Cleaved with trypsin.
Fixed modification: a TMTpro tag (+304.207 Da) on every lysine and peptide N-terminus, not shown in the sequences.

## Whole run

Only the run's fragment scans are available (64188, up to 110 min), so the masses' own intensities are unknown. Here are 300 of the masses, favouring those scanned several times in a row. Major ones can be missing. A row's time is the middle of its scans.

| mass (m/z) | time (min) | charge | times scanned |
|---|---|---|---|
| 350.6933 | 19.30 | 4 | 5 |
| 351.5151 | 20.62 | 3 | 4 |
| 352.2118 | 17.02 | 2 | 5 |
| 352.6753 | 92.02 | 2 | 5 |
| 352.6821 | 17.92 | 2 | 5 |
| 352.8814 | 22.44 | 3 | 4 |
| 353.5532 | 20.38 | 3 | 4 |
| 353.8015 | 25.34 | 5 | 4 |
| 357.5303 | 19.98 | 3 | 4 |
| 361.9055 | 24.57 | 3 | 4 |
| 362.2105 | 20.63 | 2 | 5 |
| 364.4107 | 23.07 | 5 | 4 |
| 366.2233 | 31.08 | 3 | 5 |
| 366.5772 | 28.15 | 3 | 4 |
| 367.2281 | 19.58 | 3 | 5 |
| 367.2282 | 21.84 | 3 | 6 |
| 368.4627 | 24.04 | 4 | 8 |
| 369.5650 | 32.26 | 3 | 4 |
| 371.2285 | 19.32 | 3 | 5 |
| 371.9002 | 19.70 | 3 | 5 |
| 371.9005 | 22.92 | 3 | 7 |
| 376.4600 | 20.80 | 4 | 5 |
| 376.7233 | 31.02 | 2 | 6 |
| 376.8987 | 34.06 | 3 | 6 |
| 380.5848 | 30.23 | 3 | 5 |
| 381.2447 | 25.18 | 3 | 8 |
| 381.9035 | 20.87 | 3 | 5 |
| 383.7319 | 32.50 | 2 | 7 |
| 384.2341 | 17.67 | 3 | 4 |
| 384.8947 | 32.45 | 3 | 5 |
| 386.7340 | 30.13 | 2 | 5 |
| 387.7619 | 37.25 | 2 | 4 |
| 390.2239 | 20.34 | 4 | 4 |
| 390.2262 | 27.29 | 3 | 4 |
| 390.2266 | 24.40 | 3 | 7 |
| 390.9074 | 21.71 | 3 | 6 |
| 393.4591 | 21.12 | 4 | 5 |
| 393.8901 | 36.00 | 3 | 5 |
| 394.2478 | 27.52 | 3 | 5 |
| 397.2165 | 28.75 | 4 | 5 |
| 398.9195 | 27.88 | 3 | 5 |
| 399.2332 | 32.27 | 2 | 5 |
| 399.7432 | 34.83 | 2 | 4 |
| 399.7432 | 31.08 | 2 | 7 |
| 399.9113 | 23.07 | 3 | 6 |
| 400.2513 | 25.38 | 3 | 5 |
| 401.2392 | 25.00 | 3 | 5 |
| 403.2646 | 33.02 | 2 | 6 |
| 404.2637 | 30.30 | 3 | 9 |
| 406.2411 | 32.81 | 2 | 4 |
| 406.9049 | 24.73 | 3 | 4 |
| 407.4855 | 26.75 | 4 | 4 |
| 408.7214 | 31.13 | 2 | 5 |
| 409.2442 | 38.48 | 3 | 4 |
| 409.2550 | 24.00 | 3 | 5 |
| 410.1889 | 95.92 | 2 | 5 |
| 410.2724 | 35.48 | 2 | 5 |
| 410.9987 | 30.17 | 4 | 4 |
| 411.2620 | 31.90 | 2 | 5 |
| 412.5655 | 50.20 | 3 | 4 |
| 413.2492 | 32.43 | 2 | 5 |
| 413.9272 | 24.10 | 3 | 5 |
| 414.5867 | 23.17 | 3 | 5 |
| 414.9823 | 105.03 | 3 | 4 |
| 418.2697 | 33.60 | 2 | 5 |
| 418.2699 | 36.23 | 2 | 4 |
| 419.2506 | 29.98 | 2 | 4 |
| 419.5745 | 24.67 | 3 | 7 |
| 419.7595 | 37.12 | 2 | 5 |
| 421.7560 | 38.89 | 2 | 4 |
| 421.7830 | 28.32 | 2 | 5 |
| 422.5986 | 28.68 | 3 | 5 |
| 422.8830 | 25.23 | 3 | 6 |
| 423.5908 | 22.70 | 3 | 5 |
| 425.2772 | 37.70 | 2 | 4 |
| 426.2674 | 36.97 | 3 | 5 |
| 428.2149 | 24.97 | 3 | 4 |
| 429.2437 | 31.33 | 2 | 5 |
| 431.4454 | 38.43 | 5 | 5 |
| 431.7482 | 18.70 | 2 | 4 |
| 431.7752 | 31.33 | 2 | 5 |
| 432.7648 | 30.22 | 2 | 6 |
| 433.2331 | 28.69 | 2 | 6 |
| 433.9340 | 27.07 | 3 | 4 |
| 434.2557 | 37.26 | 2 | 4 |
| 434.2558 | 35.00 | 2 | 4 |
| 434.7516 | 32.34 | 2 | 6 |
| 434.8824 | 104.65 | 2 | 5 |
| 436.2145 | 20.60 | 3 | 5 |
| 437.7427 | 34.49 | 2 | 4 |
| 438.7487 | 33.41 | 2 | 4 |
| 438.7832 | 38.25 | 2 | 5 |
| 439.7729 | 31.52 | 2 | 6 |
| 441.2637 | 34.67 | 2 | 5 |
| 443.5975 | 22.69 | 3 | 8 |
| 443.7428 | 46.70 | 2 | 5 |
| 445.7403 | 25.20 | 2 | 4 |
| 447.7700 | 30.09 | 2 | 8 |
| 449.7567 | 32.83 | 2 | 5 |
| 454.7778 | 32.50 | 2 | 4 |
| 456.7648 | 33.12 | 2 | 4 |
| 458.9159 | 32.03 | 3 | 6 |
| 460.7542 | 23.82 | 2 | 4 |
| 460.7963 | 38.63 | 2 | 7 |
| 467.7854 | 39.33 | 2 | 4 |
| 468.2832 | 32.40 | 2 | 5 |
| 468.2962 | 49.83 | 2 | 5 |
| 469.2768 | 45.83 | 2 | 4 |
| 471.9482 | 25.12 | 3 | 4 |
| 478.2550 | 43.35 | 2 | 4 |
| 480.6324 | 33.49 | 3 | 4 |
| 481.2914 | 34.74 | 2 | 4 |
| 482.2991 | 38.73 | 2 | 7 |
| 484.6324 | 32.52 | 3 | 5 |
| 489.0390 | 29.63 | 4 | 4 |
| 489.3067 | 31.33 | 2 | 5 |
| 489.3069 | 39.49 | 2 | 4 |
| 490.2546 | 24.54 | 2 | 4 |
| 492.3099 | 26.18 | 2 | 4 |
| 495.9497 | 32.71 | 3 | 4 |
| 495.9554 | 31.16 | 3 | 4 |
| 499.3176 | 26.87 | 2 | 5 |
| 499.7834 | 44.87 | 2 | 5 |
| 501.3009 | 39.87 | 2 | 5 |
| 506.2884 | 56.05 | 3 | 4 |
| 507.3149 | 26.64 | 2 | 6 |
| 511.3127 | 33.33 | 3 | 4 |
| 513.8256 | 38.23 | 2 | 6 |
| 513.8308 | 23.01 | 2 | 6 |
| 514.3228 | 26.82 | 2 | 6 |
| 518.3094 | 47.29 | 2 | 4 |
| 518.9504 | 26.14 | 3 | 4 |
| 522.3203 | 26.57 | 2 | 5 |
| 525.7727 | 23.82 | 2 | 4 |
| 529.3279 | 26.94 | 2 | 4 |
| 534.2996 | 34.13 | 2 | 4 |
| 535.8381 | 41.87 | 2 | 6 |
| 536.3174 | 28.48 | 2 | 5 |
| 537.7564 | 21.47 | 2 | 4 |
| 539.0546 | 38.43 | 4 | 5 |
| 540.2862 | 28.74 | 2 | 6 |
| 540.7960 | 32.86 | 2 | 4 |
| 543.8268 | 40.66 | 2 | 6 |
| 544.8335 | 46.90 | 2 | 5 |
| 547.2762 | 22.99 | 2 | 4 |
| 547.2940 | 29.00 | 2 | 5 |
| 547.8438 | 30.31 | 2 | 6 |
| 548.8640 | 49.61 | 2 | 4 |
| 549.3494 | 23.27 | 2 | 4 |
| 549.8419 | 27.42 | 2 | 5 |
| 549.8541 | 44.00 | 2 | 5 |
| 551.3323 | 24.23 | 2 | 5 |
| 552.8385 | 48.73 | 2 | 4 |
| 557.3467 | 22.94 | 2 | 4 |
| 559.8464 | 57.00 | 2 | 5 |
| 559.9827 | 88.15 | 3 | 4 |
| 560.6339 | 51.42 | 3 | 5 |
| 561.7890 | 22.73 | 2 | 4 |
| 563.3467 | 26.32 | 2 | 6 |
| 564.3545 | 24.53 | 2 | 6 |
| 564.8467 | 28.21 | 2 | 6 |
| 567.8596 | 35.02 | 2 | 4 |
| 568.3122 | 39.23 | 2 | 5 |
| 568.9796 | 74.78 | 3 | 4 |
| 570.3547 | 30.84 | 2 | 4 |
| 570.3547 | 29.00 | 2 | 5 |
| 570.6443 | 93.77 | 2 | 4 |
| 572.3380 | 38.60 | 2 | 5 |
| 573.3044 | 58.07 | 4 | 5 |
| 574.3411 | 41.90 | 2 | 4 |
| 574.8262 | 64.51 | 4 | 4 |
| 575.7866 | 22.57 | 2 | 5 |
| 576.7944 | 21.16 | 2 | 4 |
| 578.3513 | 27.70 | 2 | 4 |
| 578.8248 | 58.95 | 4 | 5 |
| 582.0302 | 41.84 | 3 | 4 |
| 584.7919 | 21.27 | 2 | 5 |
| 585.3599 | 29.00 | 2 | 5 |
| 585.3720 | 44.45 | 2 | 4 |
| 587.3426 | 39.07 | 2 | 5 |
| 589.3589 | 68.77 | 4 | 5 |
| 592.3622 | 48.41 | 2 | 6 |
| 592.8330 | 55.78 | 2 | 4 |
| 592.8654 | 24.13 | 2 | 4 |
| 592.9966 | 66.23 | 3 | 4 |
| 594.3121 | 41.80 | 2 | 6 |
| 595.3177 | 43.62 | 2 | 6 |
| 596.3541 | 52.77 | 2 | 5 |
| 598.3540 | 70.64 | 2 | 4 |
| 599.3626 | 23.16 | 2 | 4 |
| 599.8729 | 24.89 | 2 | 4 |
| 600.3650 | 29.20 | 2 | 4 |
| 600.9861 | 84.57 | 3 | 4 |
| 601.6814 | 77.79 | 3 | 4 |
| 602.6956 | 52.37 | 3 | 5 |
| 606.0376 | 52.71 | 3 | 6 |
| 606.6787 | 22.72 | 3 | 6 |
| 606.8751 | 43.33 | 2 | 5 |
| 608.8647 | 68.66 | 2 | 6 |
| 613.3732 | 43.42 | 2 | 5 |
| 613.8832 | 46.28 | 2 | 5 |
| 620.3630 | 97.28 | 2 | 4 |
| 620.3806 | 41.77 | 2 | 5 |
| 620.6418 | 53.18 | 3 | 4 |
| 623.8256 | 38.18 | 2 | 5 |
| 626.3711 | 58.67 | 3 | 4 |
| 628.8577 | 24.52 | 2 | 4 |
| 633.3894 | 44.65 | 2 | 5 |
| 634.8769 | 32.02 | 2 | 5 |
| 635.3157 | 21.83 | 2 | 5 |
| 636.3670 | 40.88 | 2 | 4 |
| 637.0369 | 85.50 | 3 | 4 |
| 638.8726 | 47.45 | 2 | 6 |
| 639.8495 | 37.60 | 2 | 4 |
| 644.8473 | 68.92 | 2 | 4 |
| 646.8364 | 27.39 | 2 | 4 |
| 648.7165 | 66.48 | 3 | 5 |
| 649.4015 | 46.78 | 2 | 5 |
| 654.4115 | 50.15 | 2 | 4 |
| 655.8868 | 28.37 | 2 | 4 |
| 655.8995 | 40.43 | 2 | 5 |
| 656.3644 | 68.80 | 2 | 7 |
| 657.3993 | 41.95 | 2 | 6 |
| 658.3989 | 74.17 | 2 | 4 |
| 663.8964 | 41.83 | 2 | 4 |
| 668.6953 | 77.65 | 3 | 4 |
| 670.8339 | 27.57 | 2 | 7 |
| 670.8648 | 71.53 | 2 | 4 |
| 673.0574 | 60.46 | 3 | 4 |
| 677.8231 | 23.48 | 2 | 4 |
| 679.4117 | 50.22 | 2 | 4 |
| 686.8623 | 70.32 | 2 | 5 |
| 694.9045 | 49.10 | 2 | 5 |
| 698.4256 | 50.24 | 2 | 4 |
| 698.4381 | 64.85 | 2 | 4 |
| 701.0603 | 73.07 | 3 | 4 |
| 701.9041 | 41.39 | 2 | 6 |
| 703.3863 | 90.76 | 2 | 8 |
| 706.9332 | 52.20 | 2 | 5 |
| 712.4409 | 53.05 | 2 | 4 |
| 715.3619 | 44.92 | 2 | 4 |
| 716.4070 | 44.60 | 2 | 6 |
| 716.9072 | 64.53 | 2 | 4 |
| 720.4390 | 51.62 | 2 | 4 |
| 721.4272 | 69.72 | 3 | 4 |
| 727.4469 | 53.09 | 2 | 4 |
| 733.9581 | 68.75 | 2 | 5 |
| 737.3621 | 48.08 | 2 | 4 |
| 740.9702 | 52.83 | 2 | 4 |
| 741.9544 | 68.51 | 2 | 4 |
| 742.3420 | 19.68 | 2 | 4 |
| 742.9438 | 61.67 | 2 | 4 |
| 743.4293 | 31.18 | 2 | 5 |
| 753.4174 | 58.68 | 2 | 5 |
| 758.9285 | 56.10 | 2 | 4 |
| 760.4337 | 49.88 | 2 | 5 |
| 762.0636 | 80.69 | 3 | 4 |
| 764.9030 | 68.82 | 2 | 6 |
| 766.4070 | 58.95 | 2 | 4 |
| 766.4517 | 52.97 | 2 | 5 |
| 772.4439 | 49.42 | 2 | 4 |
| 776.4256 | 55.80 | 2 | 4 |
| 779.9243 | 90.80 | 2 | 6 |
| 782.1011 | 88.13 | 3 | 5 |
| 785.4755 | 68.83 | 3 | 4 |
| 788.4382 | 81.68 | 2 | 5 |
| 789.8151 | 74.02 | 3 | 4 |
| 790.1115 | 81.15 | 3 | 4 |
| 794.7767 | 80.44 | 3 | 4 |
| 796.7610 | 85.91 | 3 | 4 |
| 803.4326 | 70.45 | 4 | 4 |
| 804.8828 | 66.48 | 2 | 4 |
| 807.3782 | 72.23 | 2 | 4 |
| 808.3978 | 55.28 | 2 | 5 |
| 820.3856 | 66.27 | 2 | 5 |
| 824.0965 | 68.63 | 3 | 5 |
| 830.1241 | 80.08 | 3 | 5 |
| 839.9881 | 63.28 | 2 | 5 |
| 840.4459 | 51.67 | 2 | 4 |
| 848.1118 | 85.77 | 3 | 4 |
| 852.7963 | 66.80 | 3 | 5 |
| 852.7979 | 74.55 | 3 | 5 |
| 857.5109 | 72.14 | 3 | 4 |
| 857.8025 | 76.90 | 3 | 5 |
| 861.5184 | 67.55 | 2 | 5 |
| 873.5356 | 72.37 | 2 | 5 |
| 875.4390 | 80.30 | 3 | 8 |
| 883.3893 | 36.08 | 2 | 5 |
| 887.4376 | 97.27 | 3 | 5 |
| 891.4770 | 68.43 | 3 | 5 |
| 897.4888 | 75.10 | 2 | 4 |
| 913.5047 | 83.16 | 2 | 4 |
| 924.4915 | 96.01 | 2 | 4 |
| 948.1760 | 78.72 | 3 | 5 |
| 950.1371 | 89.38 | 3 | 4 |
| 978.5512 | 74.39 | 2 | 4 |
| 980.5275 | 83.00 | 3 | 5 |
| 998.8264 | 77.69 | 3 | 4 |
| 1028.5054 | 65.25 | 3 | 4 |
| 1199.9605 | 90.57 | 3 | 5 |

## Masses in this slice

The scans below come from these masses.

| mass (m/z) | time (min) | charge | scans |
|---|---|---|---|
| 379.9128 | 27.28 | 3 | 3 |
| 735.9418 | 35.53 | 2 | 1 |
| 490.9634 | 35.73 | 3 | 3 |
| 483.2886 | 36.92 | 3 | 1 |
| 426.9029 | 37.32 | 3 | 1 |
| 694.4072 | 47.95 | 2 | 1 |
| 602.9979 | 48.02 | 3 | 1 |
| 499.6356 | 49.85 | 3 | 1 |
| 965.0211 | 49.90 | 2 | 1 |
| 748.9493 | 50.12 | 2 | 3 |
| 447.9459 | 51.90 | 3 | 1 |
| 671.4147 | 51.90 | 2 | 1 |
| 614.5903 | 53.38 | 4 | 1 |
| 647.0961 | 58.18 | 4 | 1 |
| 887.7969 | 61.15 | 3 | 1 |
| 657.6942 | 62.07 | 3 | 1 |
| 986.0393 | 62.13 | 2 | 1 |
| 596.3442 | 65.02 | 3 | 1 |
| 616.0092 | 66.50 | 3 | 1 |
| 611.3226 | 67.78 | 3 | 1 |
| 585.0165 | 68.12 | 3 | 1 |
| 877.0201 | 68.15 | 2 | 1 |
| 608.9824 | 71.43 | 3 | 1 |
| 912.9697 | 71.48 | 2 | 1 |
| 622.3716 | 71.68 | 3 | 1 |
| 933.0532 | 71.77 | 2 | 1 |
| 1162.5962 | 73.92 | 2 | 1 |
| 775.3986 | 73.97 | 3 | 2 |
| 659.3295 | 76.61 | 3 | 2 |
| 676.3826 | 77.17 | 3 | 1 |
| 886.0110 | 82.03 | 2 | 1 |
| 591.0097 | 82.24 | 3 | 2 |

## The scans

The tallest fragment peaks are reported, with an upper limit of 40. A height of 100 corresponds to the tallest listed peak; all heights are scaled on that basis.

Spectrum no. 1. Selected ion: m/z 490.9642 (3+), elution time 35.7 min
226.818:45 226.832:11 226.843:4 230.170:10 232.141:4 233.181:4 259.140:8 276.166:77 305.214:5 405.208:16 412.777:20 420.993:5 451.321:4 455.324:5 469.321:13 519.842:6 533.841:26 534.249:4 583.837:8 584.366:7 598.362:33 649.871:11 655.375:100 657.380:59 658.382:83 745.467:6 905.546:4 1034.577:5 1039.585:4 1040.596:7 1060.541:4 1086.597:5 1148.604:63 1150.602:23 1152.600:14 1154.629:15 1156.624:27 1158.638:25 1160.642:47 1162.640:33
Marked peaks: 276.166 y2 | 405.208 y3 | 534.249 y4 | 412.777 b2^2 | 469.321 b3^2 | 533.841 b4^2 | 598.362 b5^2 | 259.140 y2-17 | 305.214 intact tag
Top hit: SKIEETR (probable, 95%)

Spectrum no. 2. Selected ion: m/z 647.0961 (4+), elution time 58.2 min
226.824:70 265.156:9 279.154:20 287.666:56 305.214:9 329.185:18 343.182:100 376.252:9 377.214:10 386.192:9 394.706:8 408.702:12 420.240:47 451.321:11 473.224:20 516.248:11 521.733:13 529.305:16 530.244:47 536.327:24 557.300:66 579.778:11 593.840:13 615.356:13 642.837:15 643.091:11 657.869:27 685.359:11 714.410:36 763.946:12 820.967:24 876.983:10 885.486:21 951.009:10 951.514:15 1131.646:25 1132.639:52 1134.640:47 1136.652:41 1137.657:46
Marked peaks: 377.214 y3 | 536.327 y6^2 | 593.840 y7^2 | 657.869 y8^2 | 714.410 y9^2 | 763.946 y10^2 | 820.967 y11^2 | 885.486 y12^2 | 951.009 y13^2 | 420.240 b1 | 557.300 b2 | 279.154 b2^2 | 685.359 b3 | 343.182 b3^2 | 408.702 b4^2 | 473.224 b5^2 | 530.244 b6^2 | 579.778 b7^2 | 521.733 b6-17^2 | 529.305 a2 | 642.837 prec-17^4 | 305.214 intact tag | 643.091 prec-17^4 M+1 | 951.514 y13^2 M+1
Top hit: DHQMENVLQDKYVTTR (secure, 99%)

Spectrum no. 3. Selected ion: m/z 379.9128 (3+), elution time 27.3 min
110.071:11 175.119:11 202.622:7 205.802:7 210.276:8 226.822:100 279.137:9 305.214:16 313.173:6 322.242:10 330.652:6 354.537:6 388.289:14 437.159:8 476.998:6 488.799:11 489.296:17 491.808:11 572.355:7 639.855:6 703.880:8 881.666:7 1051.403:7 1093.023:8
Marked peaks: none
Top hit: no confident match

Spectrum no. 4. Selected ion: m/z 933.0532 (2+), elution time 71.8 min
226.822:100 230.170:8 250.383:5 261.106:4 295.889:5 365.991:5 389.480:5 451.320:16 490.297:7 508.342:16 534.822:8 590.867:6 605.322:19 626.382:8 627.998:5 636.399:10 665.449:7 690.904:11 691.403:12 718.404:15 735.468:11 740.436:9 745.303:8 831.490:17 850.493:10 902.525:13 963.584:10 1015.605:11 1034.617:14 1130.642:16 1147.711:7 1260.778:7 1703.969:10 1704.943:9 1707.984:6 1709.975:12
Marked peaks: 451.320 y1 | 508.342 y2 | 636.399 y3 | 735.468 y4 | 850.493 y5 | 963.584 y6 | 1034.617 y7 | 1147.711 y8 | 1260.778 y9 | 490.297 b2 | 605.322 b3 | 718.404 b4 | 831.490 b5 | 902.525 b6 | 1015.605 b7 | 1130.642 b8
Top hit: GQDIIALDVQGK (secure, 99%)

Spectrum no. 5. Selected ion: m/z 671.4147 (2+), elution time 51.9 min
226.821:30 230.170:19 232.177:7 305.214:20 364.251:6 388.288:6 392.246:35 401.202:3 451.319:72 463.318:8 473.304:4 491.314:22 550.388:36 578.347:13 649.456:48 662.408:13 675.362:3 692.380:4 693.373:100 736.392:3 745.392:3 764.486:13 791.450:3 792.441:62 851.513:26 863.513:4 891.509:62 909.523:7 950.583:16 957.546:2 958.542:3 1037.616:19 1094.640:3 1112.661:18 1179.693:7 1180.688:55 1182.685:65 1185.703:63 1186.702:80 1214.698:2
Marked peaks: 451.319 y1 | 550.388 y2 | 649.456 y3 | 764.486 y4 | 851.513 y5 | 950.583 y6 | 392.246 b1 | 491.314 b2 | 578.347 b3 | 693.373 b4 | 792.441 b5 | 891.509 b6 | 473.304 b2-18 | 675.362 b4-18 | 364.251 a1 | 463.318 a2 | 863.513 a6 | 662.408 prec-18^2 | 401.202 int(VSDV) | 305.214 intact tag
Top hit: SVSDVVK (secure, 99%)

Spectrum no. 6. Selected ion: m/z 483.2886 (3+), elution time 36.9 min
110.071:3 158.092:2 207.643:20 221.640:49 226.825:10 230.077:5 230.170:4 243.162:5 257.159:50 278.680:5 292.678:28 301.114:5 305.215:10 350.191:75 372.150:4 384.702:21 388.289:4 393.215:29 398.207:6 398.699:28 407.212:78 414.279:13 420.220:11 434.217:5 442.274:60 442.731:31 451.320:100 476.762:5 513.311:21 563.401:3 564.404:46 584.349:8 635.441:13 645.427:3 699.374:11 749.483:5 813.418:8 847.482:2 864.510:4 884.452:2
Marked peaks: 451.320 y1 | 564.404 y2 | 635.441 y3 | 749.483 y4 | 864.510 y5 | 442.274 b1 | 221.640 b1^2 | 513.311 b2 | 257.159 b2^2 | 584.349 b3 | 292.678 b3^2 | 699.374 b4 | 350.191 b4^2 | 813.418 b5 | 407.212 b5^2 | 884.452 b6 | 442.731 b6^2 | 847.482 y5-17 | 398.207 b5-18^2 | 398.699 b5-17^2 | 434.217 b6-17^2 | 414.279 a1 | 230.077 int(DN) | 301.114 int(ADN) | 372.150 int(AADN) | 110.071 immonium H | 305.215 intact tag
Top hit: HAADNALK (secure, 99%)

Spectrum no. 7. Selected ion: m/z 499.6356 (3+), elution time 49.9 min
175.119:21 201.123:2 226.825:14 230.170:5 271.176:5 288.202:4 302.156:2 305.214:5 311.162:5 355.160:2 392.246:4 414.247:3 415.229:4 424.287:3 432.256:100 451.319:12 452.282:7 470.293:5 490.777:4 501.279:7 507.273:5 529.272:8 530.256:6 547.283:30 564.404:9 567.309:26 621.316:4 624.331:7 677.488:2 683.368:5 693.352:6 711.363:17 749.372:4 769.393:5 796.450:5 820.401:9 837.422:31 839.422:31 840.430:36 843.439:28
Marked peaks: 451.319 y1 | 564.404 y2 | 677.488 y3 | 392.246 b1 | 507.273 b2 | 621.316 b3 | 749.372 b4 | 305.214 intact tag
Top hit: SDNQAIIK (probable, 90%)

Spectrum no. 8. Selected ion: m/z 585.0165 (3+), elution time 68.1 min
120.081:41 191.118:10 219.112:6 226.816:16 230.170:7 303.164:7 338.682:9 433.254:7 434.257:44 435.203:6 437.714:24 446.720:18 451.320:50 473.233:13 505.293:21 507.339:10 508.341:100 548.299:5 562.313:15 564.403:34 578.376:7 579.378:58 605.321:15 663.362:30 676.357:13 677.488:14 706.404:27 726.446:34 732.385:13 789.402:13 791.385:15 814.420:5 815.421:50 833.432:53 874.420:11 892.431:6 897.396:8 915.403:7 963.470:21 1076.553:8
Marked peaks: 451.320 y1 | 564.403 y2 | 677.488 y3 | 548.299 b2 | 605.321 b3 | 676.357 b4 | 791.385 b5 | 892.431 b6 | 963.470 b7 | 1076.553 b8 | 874.420 b6-18
Top hit: DQGADTALLIK (secure, 99%)

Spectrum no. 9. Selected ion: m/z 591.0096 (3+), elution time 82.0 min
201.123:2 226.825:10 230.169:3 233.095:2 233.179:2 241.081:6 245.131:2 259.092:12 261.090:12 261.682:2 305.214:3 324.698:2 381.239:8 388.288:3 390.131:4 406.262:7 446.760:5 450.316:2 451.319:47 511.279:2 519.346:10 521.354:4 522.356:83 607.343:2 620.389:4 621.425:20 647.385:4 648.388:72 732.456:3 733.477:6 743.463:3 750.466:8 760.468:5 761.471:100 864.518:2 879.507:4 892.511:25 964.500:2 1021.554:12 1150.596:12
Marked peaks: 451.319 y1 | 522.356 y2 | 261.682 y2^2 | 621.425 y3 | 750.466 y4 | 879.507 y5 | 406.262 b1 | 519.346 b2 | 648.388 b3 | 761.471 b4 | 892.511 b5 | 1021.554 b6 | 1150.596 b7 | 732.456 y4-18 | 743.463 b4-18 | 620.389 a3 | 733.477 a4 | 864.518 a5 | 233.095 int(ME-28) | 241.081 int(EE-18) | 245.131 int(LM) | 259.092 int(EE) | 261.090 int(ME) | 390.131 int(MEE) | 305.214 intact tag
Top hit: TLELMEEVAK (secure, 99%)

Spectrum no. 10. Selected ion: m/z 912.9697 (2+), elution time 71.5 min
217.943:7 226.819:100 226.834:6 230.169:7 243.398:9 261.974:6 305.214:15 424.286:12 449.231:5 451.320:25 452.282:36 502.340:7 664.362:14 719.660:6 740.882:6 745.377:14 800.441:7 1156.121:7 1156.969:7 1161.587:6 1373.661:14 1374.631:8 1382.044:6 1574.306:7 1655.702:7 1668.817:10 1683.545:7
Marked peaks: 451.320 y1 | 800.441 y4 | 1161.587 y7 | 1373.661 y9 | 452.282 b1 | 664.362 b3 | 1374.631 b9 | 424.286 a1 | 305.214 intact tag
Top hit: FPDMTEAYDK (probable, 90%)

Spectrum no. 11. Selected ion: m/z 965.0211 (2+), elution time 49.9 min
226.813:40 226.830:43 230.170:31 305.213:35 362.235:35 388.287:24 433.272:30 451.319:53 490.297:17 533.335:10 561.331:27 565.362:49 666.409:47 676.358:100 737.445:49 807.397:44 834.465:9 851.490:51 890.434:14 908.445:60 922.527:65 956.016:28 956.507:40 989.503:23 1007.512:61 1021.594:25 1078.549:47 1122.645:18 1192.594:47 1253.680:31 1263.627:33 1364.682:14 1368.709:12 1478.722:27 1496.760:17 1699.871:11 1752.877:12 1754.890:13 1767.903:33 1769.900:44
Marked peaks: 451.319 y1 | 565.362 y2 | 666.409 y3 | 737.445 y4 | 851.490 y5 | 922.527 y6 | 1021.594 y7 | 1122.645 y8 | 1253.680 y9 | 1368.709 y10 | 1496.760 y12 | 362.235 b1 | 433.272 b2 | 490.297 b3 | 561.331 b4 | 676.358 b5 | 807.397 b6 | 908.445 b7 | 1007.512 b8 | 1078.549 b9 | 1192.594 b10 | 1263.627 b11 | 1364.682 b12 | 1478.722 b13 | 834.465 y5-17 | 890.434 b7-18 | 989.503 b8-18 | 533.335 a4 | 956.016 prec-18^2 | 956.507 prec-17^2 | 305.213 intact tag
Top hit: GAGADMTVANATNK (secure, 99%)

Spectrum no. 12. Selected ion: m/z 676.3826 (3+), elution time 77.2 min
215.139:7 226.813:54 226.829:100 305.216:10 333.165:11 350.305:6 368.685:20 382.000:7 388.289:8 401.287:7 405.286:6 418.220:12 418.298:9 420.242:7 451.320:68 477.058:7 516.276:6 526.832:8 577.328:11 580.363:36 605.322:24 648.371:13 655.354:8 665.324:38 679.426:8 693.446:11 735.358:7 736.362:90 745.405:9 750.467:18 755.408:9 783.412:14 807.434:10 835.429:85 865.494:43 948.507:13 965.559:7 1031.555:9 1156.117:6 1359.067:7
Marked peaks: 451.320 y1 | 580.363 y2 | 693.446 y3 | 750.467 y4 | 865.494 y5 | 665.324 b3 | 736.362 b4 | 835.429 b5 | 948.507 b6 | 1031.555 b7-18 | 807.434 a5 | 215.139 int(IT) | 305.216 intact tag
Top hit: MNDAVITLN[+0.9840]GLEK (probable, 90%)

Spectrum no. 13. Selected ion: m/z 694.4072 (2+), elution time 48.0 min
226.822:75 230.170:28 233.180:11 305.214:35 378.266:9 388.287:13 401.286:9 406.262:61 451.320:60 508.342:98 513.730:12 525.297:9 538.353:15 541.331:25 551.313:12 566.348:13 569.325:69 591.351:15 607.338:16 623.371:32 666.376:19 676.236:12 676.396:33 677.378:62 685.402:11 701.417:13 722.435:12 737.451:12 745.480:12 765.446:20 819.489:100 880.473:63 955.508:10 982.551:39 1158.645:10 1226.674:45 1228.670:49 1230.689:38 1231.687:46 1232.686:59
Marked peaks: 451.320 y1 | 566.348 y2 | 623.371 y3 | 722.435 y4 | 982.551 y6 | 406.262 b1 | 666.376 b3 | 765.446 b4 | 378.266 a1 | 525.297 a2 | 737.451 a4 | 685.402 prec-18^2 | 305.214 intact tag
Top hit: TM[+15.9949]IVGDK (favoured, 75%)

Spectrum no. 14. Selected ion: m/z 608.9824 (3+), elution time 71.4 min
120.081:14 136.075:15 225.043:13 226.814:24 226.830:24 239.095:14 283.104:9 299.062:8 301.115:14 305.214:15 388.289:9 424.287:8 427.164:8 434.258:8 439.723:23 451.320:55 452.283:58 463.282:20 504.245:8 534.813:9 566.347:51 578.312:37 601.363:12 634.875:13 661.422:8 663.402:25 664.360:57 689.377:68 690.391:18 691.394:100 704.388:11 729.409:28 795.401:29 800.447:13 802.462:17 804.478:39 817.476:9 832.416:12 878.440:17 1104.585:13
Same neutral mass as scan 10, in a different charge state and at about the same time. The peaks in common include that scan's b1, b3, y1 and y4.
Marked peaks: 451.320 y1 | 566.347 y2 | 729.409 y3 | 800.447 y4 | 452.283 b1 | 664.360 b3 | 795.401 b4 | 878.440 b5-18 | 424.287 a1 | 120.081 immonium F | 136.075 immonium Y | 305.214 intact tag
Top hit: FPDMTEAYDK (secure, 99%)

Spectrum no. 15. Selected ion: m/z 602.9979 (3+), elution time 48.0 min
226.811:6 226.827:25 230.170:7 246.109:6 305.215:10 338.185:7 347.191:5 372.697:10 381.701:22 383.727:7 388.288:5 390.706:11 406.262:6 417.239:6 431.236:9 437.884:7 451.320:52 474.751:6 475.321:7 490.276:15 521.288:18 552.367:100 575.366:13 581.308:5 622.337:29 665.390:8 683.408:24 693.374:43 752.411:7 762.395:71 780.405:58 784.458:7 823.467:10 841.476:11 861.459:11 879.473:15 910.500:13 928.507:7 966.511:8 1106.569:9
Marked peaks: 451.320 y1 | 552.367 y2 | 683.408 y3 | 784.458 y4 | 841.476 y5 | 928.507 y6 | 406.262 b1 | 521.288 b2 | 622.337 b3 | 693.374 b4 | 780.405 b5 | 879.473 b6 | 966.511 b7 | 383.727 y4-18^2 | 823.467 y5-18 | 910.500 y6-18 | 762.395 b5-18 | 861.459 b6-18 | 1106.569 b9-18 | 752.411 a5 | 246.109 int(SGT) | 305.215 intact tag
Top hit: TDTASVSGTMTK (secure, 99%)

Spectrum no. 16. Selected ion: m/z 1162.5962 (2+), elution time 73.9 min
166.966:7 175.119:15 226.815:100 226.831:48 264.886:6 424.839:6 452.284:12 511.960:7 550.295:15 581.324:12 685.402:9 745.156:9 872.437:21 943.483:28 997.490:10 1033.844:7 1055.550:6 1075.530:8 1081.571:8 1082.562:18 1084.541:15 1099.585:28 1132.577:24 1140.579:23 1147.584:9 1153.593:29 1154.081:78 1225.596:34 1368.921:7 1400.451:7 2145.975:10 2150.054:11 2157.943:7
Marked peaks: 175.119 y1 | 943.483 y9 | 1099.585 y10 | 550.295 y10^2 | 872.437 y15^2 | 452.284 b1 | 581.324 b2 | 997.490 b5 | 1225.596 b7 | 2150.054 b16 | 1075.530 b16^2 | 1081.571 y10-18 | 1082.562 y10-17 | 1153.593 prec-18^2 | 1154.081 prec-17^2
Top hit: FEWTEIDRPSLGSPTER (probable, 90%)

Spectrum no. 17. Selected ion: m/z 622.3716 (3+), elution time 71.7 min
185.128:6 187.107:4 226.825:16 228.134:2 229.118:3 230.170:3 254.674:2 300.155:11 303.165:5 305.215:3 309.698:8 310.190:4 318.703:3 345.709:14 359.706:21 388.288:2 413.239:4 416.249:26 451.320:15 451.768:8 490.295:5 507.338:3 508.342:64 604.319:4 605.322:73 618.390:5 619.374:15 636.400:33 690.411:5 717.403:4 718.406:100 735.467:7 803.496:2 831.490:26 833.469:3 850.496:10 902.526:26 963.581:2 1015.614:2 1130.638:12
Same neutral mass as scan 4, at another charge and at about the same time. The peaks in common include scan 4's b7, b8, y1, y2, y3, y4, y5 and y6.
Marked peaks: 451.320 y1 | 508.342 y2 | 254.674 y2^2 | 636.400 y3 | 318.703 y3^2 | 735.467 y4 | 850.496 y5 | 963.581 y6 | 490.295 b2 | 605.322 b3 | 718.406 b4 | 831.490 b5 | 902.526 b6 | 1015.614 b7 | 1130.638 b8 | 618.390 y3-18 | 619.374 y3-17 | 310.190 y3-17^2 | 833.469 y5-17 | 690.411 a4 | 803.496 a5 | 185.128 int(IA) | 228.134 int(VQ) | 229.118 int(DI) | 300.155 int(ALD) | 413.239 int(DIIA) | 305.215 intact tag
Top hit: GQDIIALDVQGK (secure, 99%)

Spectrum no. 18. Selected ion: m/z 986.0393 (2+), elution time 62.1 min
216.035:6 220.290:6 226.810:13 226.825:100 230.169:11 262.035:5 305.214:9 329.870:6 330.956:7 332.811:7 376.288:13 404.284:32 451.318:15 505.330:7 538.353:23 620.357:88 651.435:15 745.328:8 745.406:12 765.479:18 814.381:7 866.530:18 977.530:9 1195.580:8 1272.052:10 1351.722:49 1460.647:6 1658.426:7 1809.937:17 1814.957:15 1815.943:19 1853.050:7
Marked peaks: 451.318 y1 | 538.353 y2 | 651.435 y3 | 765.479 y4 | 866.530 y5 | 1351.722 y9 | 404.284 b1 | 505.330 b2 | 620.357 b3 | 376.288 a1 | 977.530 prec-17^2 | 305.214 intact tag
Top hit: VTDPEQMTNLSK (secure, 99%)

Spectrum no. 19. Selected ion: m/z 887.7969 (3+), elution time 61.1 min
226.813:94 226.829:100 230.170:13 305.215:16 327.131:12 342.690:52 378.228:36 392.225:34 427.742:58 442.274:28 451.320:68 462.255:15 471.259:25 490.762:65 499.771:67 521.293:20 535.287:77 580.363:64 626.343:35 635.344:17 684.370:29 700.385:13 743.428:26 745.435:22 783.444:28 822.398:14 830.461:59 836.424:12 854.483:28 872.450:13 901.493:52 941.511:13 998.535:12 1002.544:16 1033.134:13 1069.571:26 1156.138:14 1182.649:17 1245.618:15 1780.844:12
Marked peaks: 451.320 y1 | 580.363 y2 | 743.428 y3 | 830.461 y4 | 901.493 y5 | 1002.544 y6 | 1245.618 y8 | 442.274 b1 | 684.370 b4 | 342.690 b4^2 | 783.444 b5 | 392.225 b5^2 | 854.483 b6 | 427.742 b6^2 | 941.511 b7 | 471.259 b7^2 | 998.535 b8 | 499.771 b8^2 | 1069.571 b9 | 535.287 b9^2 | 1182.649 b10 | 635.344 b11^2 | 462.255 b7-18^2 | 490.762 b8-18^2 | 626.343 b11-18^2 | 305.215 intact tag
Top hit: HGANVASGALSFDQTASYEK (secure, 99%)

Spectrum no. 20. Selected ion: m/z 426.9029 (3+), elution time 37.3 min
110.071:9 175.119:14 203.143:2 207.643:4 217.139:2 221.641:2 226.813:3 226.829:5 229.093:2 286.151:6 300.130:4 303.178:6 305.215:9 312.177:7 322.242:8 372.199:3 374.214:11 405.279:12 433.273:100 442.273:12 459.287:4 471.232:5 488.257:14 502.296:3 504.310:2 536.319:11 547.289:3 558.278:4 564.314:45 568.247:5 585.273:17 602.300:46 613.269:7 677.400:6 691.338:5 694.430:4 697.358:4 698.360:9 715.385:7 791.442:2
Marked peaks: 175.119 y1 | 303.178 y2 | 374.214 y3 | 488.257 y4 | 602.300 y5 | 715.385 y6 | 433.273 b1 | 564.314 b2 | 677.400 b3 | 791.442 b4 | 286.151 y2-17 | 471.232 y4-17 | 585.273 y5-17 | 698.360 y6-17 | 547.289 b2-17 | 405.279 a1 | 536.319 a2 | 229.093 int(NN) | 300.130 int(NNA) | 305.215 intact tag
Top hit: QMLNNAQR (secure, 99%)

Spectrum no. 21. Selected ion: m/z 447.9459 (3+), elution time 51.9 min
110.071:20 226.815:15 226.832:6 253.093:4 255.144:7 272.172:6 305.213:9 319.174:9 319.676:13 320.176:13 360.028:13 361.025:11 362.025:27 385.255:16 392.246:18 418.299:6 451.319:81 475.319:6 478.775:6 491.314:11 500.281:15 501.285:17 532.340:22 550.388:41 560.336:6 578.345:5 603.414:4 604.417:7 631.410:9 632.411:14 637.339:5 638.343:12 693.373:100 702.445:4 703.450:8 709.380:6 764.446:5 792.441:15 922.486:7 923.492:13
The same neutral mass as scan 5, in a different charge state and at about the same time. Recurring here: scan 5's b1, b2, b3, b4, b5, y1 and y2.
Marked peaks: 451.319 y1 | 550.388 y2 | 392.246 b1 | 491.314 b2 | 578.345 b3 | 693.373 b4 | 792.441 b5 | 560.336 b3-18 | 764.446 a5 | 305.213 intact tag
Top hit: SVSDVVK (secure, 98%)
Further peaks fit a co-eluting peptide: IGGVAHDLPR (3+), giving 272.172 y2 | 385.255 y3 | 475.319 b2 | 500.281 y4 | 532.340 b3 | 631.410 b4 | 637.339 y5 | 702.445 b5

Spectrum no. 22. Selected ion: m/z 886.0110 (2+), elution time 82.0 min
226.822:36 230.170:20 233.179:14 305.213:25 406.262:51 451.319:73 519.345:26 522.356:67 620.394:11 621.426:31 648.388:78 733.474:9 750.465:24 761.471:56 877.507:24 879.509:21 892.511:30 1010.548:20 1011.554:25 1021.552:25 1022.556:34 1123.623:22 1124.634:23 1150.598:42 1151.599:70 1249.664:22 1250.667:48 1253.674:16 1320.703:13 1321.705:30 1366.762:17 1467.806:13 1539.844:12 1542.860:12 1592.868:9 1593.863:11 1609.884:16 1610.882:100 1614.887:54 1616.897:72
The same neutral mass as scan 9, in a different charge state and at about the same time. Shared peaks include scan 9's b5, b6, b7, y1, y2, y3, y4 and y5.
Marked peaks: 451.319 y1 | 522.356 y2 | 621.426 y3 | 750.465 y4 | 879.509 y5 | 1010.548 y6 | 1123.623 y7 | 406.262 b1 | 519.345 b2 | 648.388 b3 | 761.471 b4 | 892.511 b5 | 1021.552 b6 | 1150.598 b7 | 1249.664 b8 | 1320.703 b9 | 620.394 a3 | 733.474 a4 | 305.213 intact tag | 1011.554 y6 M+1 | 1124.634 y7 M+1
Top hit: TLELMEEVAK (secure, 99%)

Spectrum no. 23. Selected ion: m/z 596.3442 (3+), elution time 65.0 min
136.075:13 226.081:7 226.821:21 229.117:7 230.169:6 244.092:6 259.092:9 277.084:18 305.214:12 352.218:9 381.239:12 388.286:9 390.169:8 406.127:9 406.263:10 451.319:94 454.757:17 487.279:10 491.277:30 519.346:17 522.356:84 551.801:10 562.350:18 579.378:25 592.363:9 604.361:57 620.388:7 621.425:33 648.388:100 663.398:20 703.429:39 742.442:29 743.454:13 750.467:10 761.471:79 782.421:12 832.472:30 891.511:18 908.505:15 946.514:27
Relative to scan 22, the neutral mass is about 16.00 Da heavier. The peaks in common include that scan's b1, b2, b3, b4, y1, y2, y3 and y4. Moved by the same mass: scan 22's b5 to 908.505.
Marked peaks: 451.319 y1 | 522.356 y2 | 621.425 y3 | 750.467 y4 | 406.263 b1 | 519.346 b2 | 648.388 b3 | 761.471 b4 | 908.505 b5 | 743.454 b4-18 | 620.388 a3 | 229.117 int(EV) | 259.092 int(EE) | 277.084 int(M[+15.9949]E) | 390.169 int(ELM[+15.9949]) | 406.127 int(M[+15.9949]EE) | 305.214 intact tag
Top hit: TLELM[+15.9949]EEVAK (secure, 99%)

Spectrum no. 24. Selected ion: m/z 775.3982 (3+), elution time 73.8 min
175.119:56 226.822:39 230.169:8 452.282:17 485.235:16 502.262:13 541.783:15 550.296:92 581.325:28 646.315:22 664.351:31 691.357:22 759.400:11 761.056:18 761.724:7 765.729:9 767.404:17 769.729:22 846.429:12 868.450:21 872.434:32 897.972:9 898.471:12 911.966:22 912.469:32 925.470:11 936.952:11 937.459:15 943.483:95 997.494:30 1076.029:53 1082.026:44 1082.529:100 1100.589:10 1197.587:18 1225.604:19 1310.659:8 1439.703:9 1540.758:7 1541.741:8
The same neutral mass as scan 16, at another charge and at about the same time. Shared peaks include that scan's b1, b2, b5, b7, y1, y9, y10^2 and y15^2.
Marked peaks: 175.119 y1 | 502.262 y4 | 646.315 y6 | 759.400 y7 | 846.429 y8 | 943.483 y9 | 550.296 y10^2 | 664.351 y12^2 | 872.434 y15^2 | 936.952 y16^2 | 452.282 b1 | 581.325 b2 | 767.404 b3 | 868.450 b4 | 997.494 b5 | 1225.604 b7 | 691.357 b8^2 | 911.966 b13^2 | 485.235 y4-17 | 925.470 y9-18 | 541.783 y10-17^2 | 1197.587 y11-17 | 1310.659 y12-17 | 1439.703 y13-17 | 1540.758 y14-17 | 769.729 prec-17^3 | 912.469 b13^2 M+1 | 937.459 y16^2 M+1
Top hit: FEWTEIDRPSLGSPTER (secure, 99%)

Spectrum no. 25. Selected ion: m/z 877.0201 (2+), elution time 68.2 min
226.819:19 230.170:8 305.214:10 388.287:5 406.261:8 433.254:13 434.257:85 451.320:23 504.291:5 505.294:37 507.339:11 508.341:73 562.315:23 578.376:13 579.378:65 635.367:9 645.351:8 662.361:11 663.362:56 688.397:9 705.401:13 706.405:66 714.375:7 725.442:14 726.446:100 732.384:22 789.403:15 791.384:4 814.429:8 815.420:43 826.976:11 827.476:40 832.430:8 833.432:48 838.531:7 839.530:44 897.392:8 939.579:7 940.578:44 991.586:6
Marked peaks: 451.320 y1 | 791.384 b5 | 305.214 intact tag
Top hit: DQGADTALLIK (uncertain, 60%)

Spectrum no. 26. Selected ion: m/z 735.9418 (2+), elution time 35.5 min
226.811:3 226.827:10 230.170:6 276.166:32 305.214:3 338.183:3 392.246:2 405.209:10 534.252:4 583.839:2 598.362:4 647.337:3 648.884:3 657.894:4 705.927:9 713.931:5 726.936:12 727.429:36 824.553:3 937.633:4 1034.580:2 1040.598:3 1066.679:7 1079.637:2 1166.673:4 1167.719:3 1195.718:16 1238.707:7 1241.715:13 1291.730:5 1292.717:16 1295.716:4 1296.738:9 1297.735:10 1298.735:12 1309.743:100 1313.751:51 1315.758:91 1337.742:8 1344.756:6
Same neutral mass as scan 1, at another charge and at about the same time. Shared peaks include scan 1's b5^2, y2, y3 and y4.
Marked peaks: 276.166 y2 | 405.209 y3 | 534.252 y4 | 647.337 y5 | 1079.637 y6 | 392.246 b1 | 824.553 b2 | 937.633 b3 | 1066.679 b4 | 1195.718 b5 | 598.362 b5^2 | 648.884 b6^2 | 1167.719 a5 | 726.936 prec-18^2 | 727.429 prec-17^2 | 305.214 intact tag
Top hit: SKIEETR (secure, 99%)

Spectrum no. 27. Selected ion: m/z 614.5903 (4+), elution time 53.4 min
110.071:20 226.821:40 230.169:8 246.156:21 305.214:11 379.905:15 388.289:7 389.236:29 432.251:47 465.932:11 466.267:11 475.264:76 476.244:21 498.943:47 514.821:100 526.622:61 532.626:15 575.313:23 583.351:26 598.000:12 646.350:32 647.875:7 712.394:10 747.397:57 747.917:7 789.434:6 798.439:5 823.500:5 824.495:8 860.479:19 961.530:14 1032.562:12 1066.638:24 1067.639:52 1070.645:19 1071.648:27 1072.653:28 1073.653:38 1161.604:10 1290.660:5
Marked peaks: 246.156 y2 | 476.244 y4 | 575.313 y5 | 646.350 y6 | 747.397 y7 | 860.479 y8 | 961.530 y9 | 1032.562 y10 | 1161.604 y11 | 1290.660 y12 | 514.821 b4^2 | 583.351 b5^2 | 389.236 b5^3 | 647.875 b6^2 | 432.251 b6^3 | 712.394 b7^2 | 475.264 b7^3 | 747.917 b8^2 | 498.943 b8^3 | 798.439 b9^2 | 532.626 b9^3 | 789.434 b9-18^2 | 110.071 immonium H | 305.214 intact tag
Top hit: GYAKHEEATLTAVTEAR (secure, 99%)

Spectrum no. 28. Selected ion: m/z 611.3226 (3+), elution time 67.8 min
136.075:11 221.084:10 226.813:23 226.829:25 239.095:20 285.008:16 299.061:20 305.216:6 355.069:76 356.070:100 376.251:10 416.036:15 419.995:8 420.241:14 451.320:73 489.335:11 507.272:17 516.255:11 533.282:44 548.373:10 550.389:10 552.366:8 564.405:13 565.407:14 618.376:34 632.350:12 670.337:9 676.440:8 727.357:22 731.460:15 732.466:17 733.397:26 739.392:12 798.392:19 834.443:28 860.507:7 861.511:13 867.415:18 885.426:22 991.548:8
Marked peaks: 533.282 y4 | 632.350 y5 | 733.397 y6 | 834.443 y7 | 420.241 b1 | 507.272 b2 | 670.337 b3 | 727.357 b4 | 798.392 b5 | 885.426 b6 | 516.255 y4-17 | 867.415 b6-18 | 136.075 immonium Y | 305.216 intact tag
Top hit: N[+0.9840]SYGASLTTVPNFR (secure, 99%)

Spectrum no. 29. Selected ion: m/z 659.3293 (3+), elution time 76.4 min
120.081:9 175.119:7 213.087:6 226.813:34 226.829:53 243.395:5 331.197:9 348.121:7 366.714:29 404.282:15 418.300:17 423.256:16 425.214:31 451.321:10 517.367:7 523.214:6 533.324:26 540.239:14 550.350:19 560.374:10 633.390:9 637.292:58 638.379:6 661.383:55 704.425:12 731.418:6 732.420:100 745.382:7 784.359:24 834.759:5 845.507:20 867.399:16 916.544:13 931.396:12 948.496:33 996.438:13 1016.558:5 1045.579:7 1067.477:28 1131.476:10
Marked peaks: 175.119 y1 | 425.214 y3 | 540.239 y4 | 637.292 y5 | 784.359 y6 | 931.396 y7 | 1131.476 y9 | 418.300 b1 | 533.324 b2 | 661.383 b3 | 732.420 b4 | 845.507 b5 | 916.544 b6 | 1045.579 b7 | 523.214 y4-17 | 867.399 y7-64 | 996.438 y8-64 | 1067.477 y9-64 | 633.390 a3 | 704.425 a4 | 213.087 int(PD) | 348.121 int(AEM[+15.9949]) | 120.081 immonium F
Top hit: LDQALAEM[+15.9949]FPDYSR (secure, 99%)

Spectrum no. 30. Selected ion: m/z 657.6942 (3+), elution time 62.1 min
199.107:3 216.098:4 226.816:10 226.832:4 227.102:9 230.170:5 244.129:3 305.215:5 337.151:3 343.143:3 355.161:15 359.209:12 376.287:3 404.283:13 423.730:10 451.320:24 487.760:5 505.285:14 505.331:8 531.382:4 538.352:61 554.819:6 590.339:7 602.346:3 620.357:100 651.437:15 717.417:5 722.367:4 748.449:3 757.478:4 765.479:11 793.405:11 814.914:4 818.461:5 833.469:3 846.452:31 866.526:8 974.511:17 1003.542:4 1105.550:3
The same neutral mass as scan 18, in a different charge state and at about the same time. Recurring here: that scan's b1, b2, b3, y1, y2, y3, y4 and y5.
Marked peaks: 451.320 y1 | 538.352 y2 | 651.437 y3 | 765.479 y4 | 866.526 y5 | 404.283 b1 | 505.331 b2 | 620.357 b3 | 717.417 b4 | 846.452 b5 | 974.511 b6 | 1105.550 b7 | 748.449 y4-17 | 602.346 b3-18 | 376.287 a1 | 818.461 a5 | 199.107 int(PE-28) | 216.098 int(TN) | 227.102 int(PE) | 337.151 int(PEQ-18) | 355.161 int(PEQ) | 305.215 intact tag
Top hit: VTDPEQMTNLSK (secure, 99%)
Further peaks fit a co-eluting peptide: LLPEHDVAYDGNPLAQQHGPR (4+), giving 531.382 b2 | 722.367 y6 | 757.478 b4 | 793.405 y7 | 1003.542 y9

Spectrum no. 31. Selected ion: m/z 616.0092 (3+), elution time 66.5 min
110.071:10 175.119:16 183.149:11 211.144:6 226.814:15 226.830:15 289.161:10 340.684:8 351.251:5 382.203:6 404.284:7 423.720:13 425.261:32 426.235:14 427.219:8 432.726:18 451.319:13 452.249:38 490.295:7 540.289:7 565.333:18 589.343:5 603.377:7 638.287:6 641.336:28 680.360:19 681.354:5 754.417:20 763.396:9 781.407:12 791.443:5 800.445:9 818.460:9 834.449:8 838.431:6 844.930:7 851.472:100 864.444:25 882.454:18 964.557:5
Marked peaks: 175.119 y1 | 425.261 y3 | 540.289 y4 | 641.336 y5 | 754.417 y6 | 851.472 y7 | 426.235 y7^2 | 964.557 y8 | 452.249 b1 | 565.333 b2 | 680.360 b3 | 781.407 b4 | 882.454 b5 | 834.449 y7-17 | 763.396 b4-18 | 818.460 b5-64 | 864.444 b5-18 | 183.149 int(LP-28) | 211.144 int(LP) | 427.219 int(PLTD) | 110.071 immonium H
Top hit: M[+15.9949]IDTTLPLTDIHR (secure, 99%)

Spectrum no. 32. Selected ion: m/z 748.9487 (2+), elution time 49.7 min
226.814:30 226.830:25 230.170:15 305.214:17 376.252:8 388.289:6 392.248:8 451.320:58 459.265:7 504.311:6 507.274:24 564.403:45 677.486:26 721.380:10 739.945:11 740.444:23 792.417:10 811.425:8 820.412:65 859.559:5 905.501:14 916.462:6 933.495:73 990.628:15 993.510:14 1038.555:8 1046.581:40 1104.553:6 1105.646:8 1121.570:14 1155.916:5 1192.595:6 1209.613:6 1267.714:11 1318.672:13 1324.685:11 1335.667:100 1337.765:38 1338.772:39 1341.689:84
The same neutral mass as scan 7, at another charge and at about the same time. Recurring here: that scan's b1, b2, y1, y2 and y3.
Marked peaks: 451.320 y1 | 564.403 y2 | 677.486 y3 | 990.628 y6 | 1105.646 y7 | 392.248 b1 | 507.274 b2 | 820.412 b5 | 933.495 b6 | 1046.581 b7 | 859.559 y5-17 | 916.462 b6-17 | 792.417 a5 | 905.501 a6 | 739.945 prec-18^2 | 305.214 intact tag
Top hit: SDNQAIIK (probable, 95%)

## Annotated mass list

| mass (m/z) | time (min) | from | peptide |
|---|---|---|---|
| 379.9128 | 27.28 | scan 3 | no label |
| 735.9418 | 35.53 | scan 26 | SKIEETR |
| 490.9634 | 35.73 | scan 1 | SKIEETR |
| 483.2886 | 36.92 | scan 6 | HAADNALK |
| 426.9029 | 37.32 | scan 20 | QMLNNAQR |
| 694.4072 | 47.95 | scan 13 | TM[+15.9949]IVGDK (uncertain) |
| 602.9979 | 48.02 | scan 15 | TDTASVSGTMTK |
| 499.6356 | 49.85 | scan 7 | SDNQAIIK |
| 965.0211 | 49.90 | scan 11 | GAGADMTVANATNK |
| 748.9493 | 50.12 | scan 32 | SDNQAIIK |
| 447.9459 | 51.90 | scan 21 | SVSDVVK |
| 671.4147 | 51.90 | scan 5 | SVSDVVK |
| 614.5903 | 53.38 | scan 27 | GYAKHEEATLTAVTEAR |
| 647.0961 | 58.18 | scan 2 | DHQMENVLQDKYVTTR |
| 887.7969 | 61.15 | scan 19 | HGANVASGALSFDQTASYEK |
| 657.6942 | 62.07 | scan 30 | VTDPEQMTNLSK |
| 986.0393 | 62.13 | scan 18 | VTDPEQMTNLSK |
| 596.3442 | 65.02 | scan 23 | TLELM[+15.9949]EEVAK |
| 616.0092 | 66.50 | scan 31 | M[+15.9949]IDTTLPLTDIHR |
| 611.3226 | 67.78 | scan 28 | N[+0.9840]SYGASLTTVPNFR |
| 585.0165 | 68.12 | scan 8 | DQGADTALLIK |
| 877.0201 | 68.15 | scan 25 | DQGADTALLIK (uncertain) |
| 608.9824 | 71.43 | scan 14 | FPDMTEAYDK |
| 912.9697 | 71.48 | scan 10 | FPDMTEAYDK |
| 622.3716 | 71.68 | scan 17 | GQDIIALDVQGK |
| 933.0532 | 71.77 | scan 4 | GQDIIALDVQGK |
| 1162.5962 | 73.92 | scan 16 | FEWTEIDRPSLGSPTER |
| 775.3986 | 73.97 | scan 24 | FEWTEIDRPSLGSPTER |
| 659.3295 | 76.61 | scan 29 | LDQALAEM[+15.9949]FPDYSR |
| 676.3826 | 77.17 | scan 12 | MNDAVITLN[+0.9840]GLEK |
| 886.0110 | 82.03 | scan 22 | TLELMEEVAK |
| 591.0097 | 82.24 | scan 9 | TLELMEEVAK |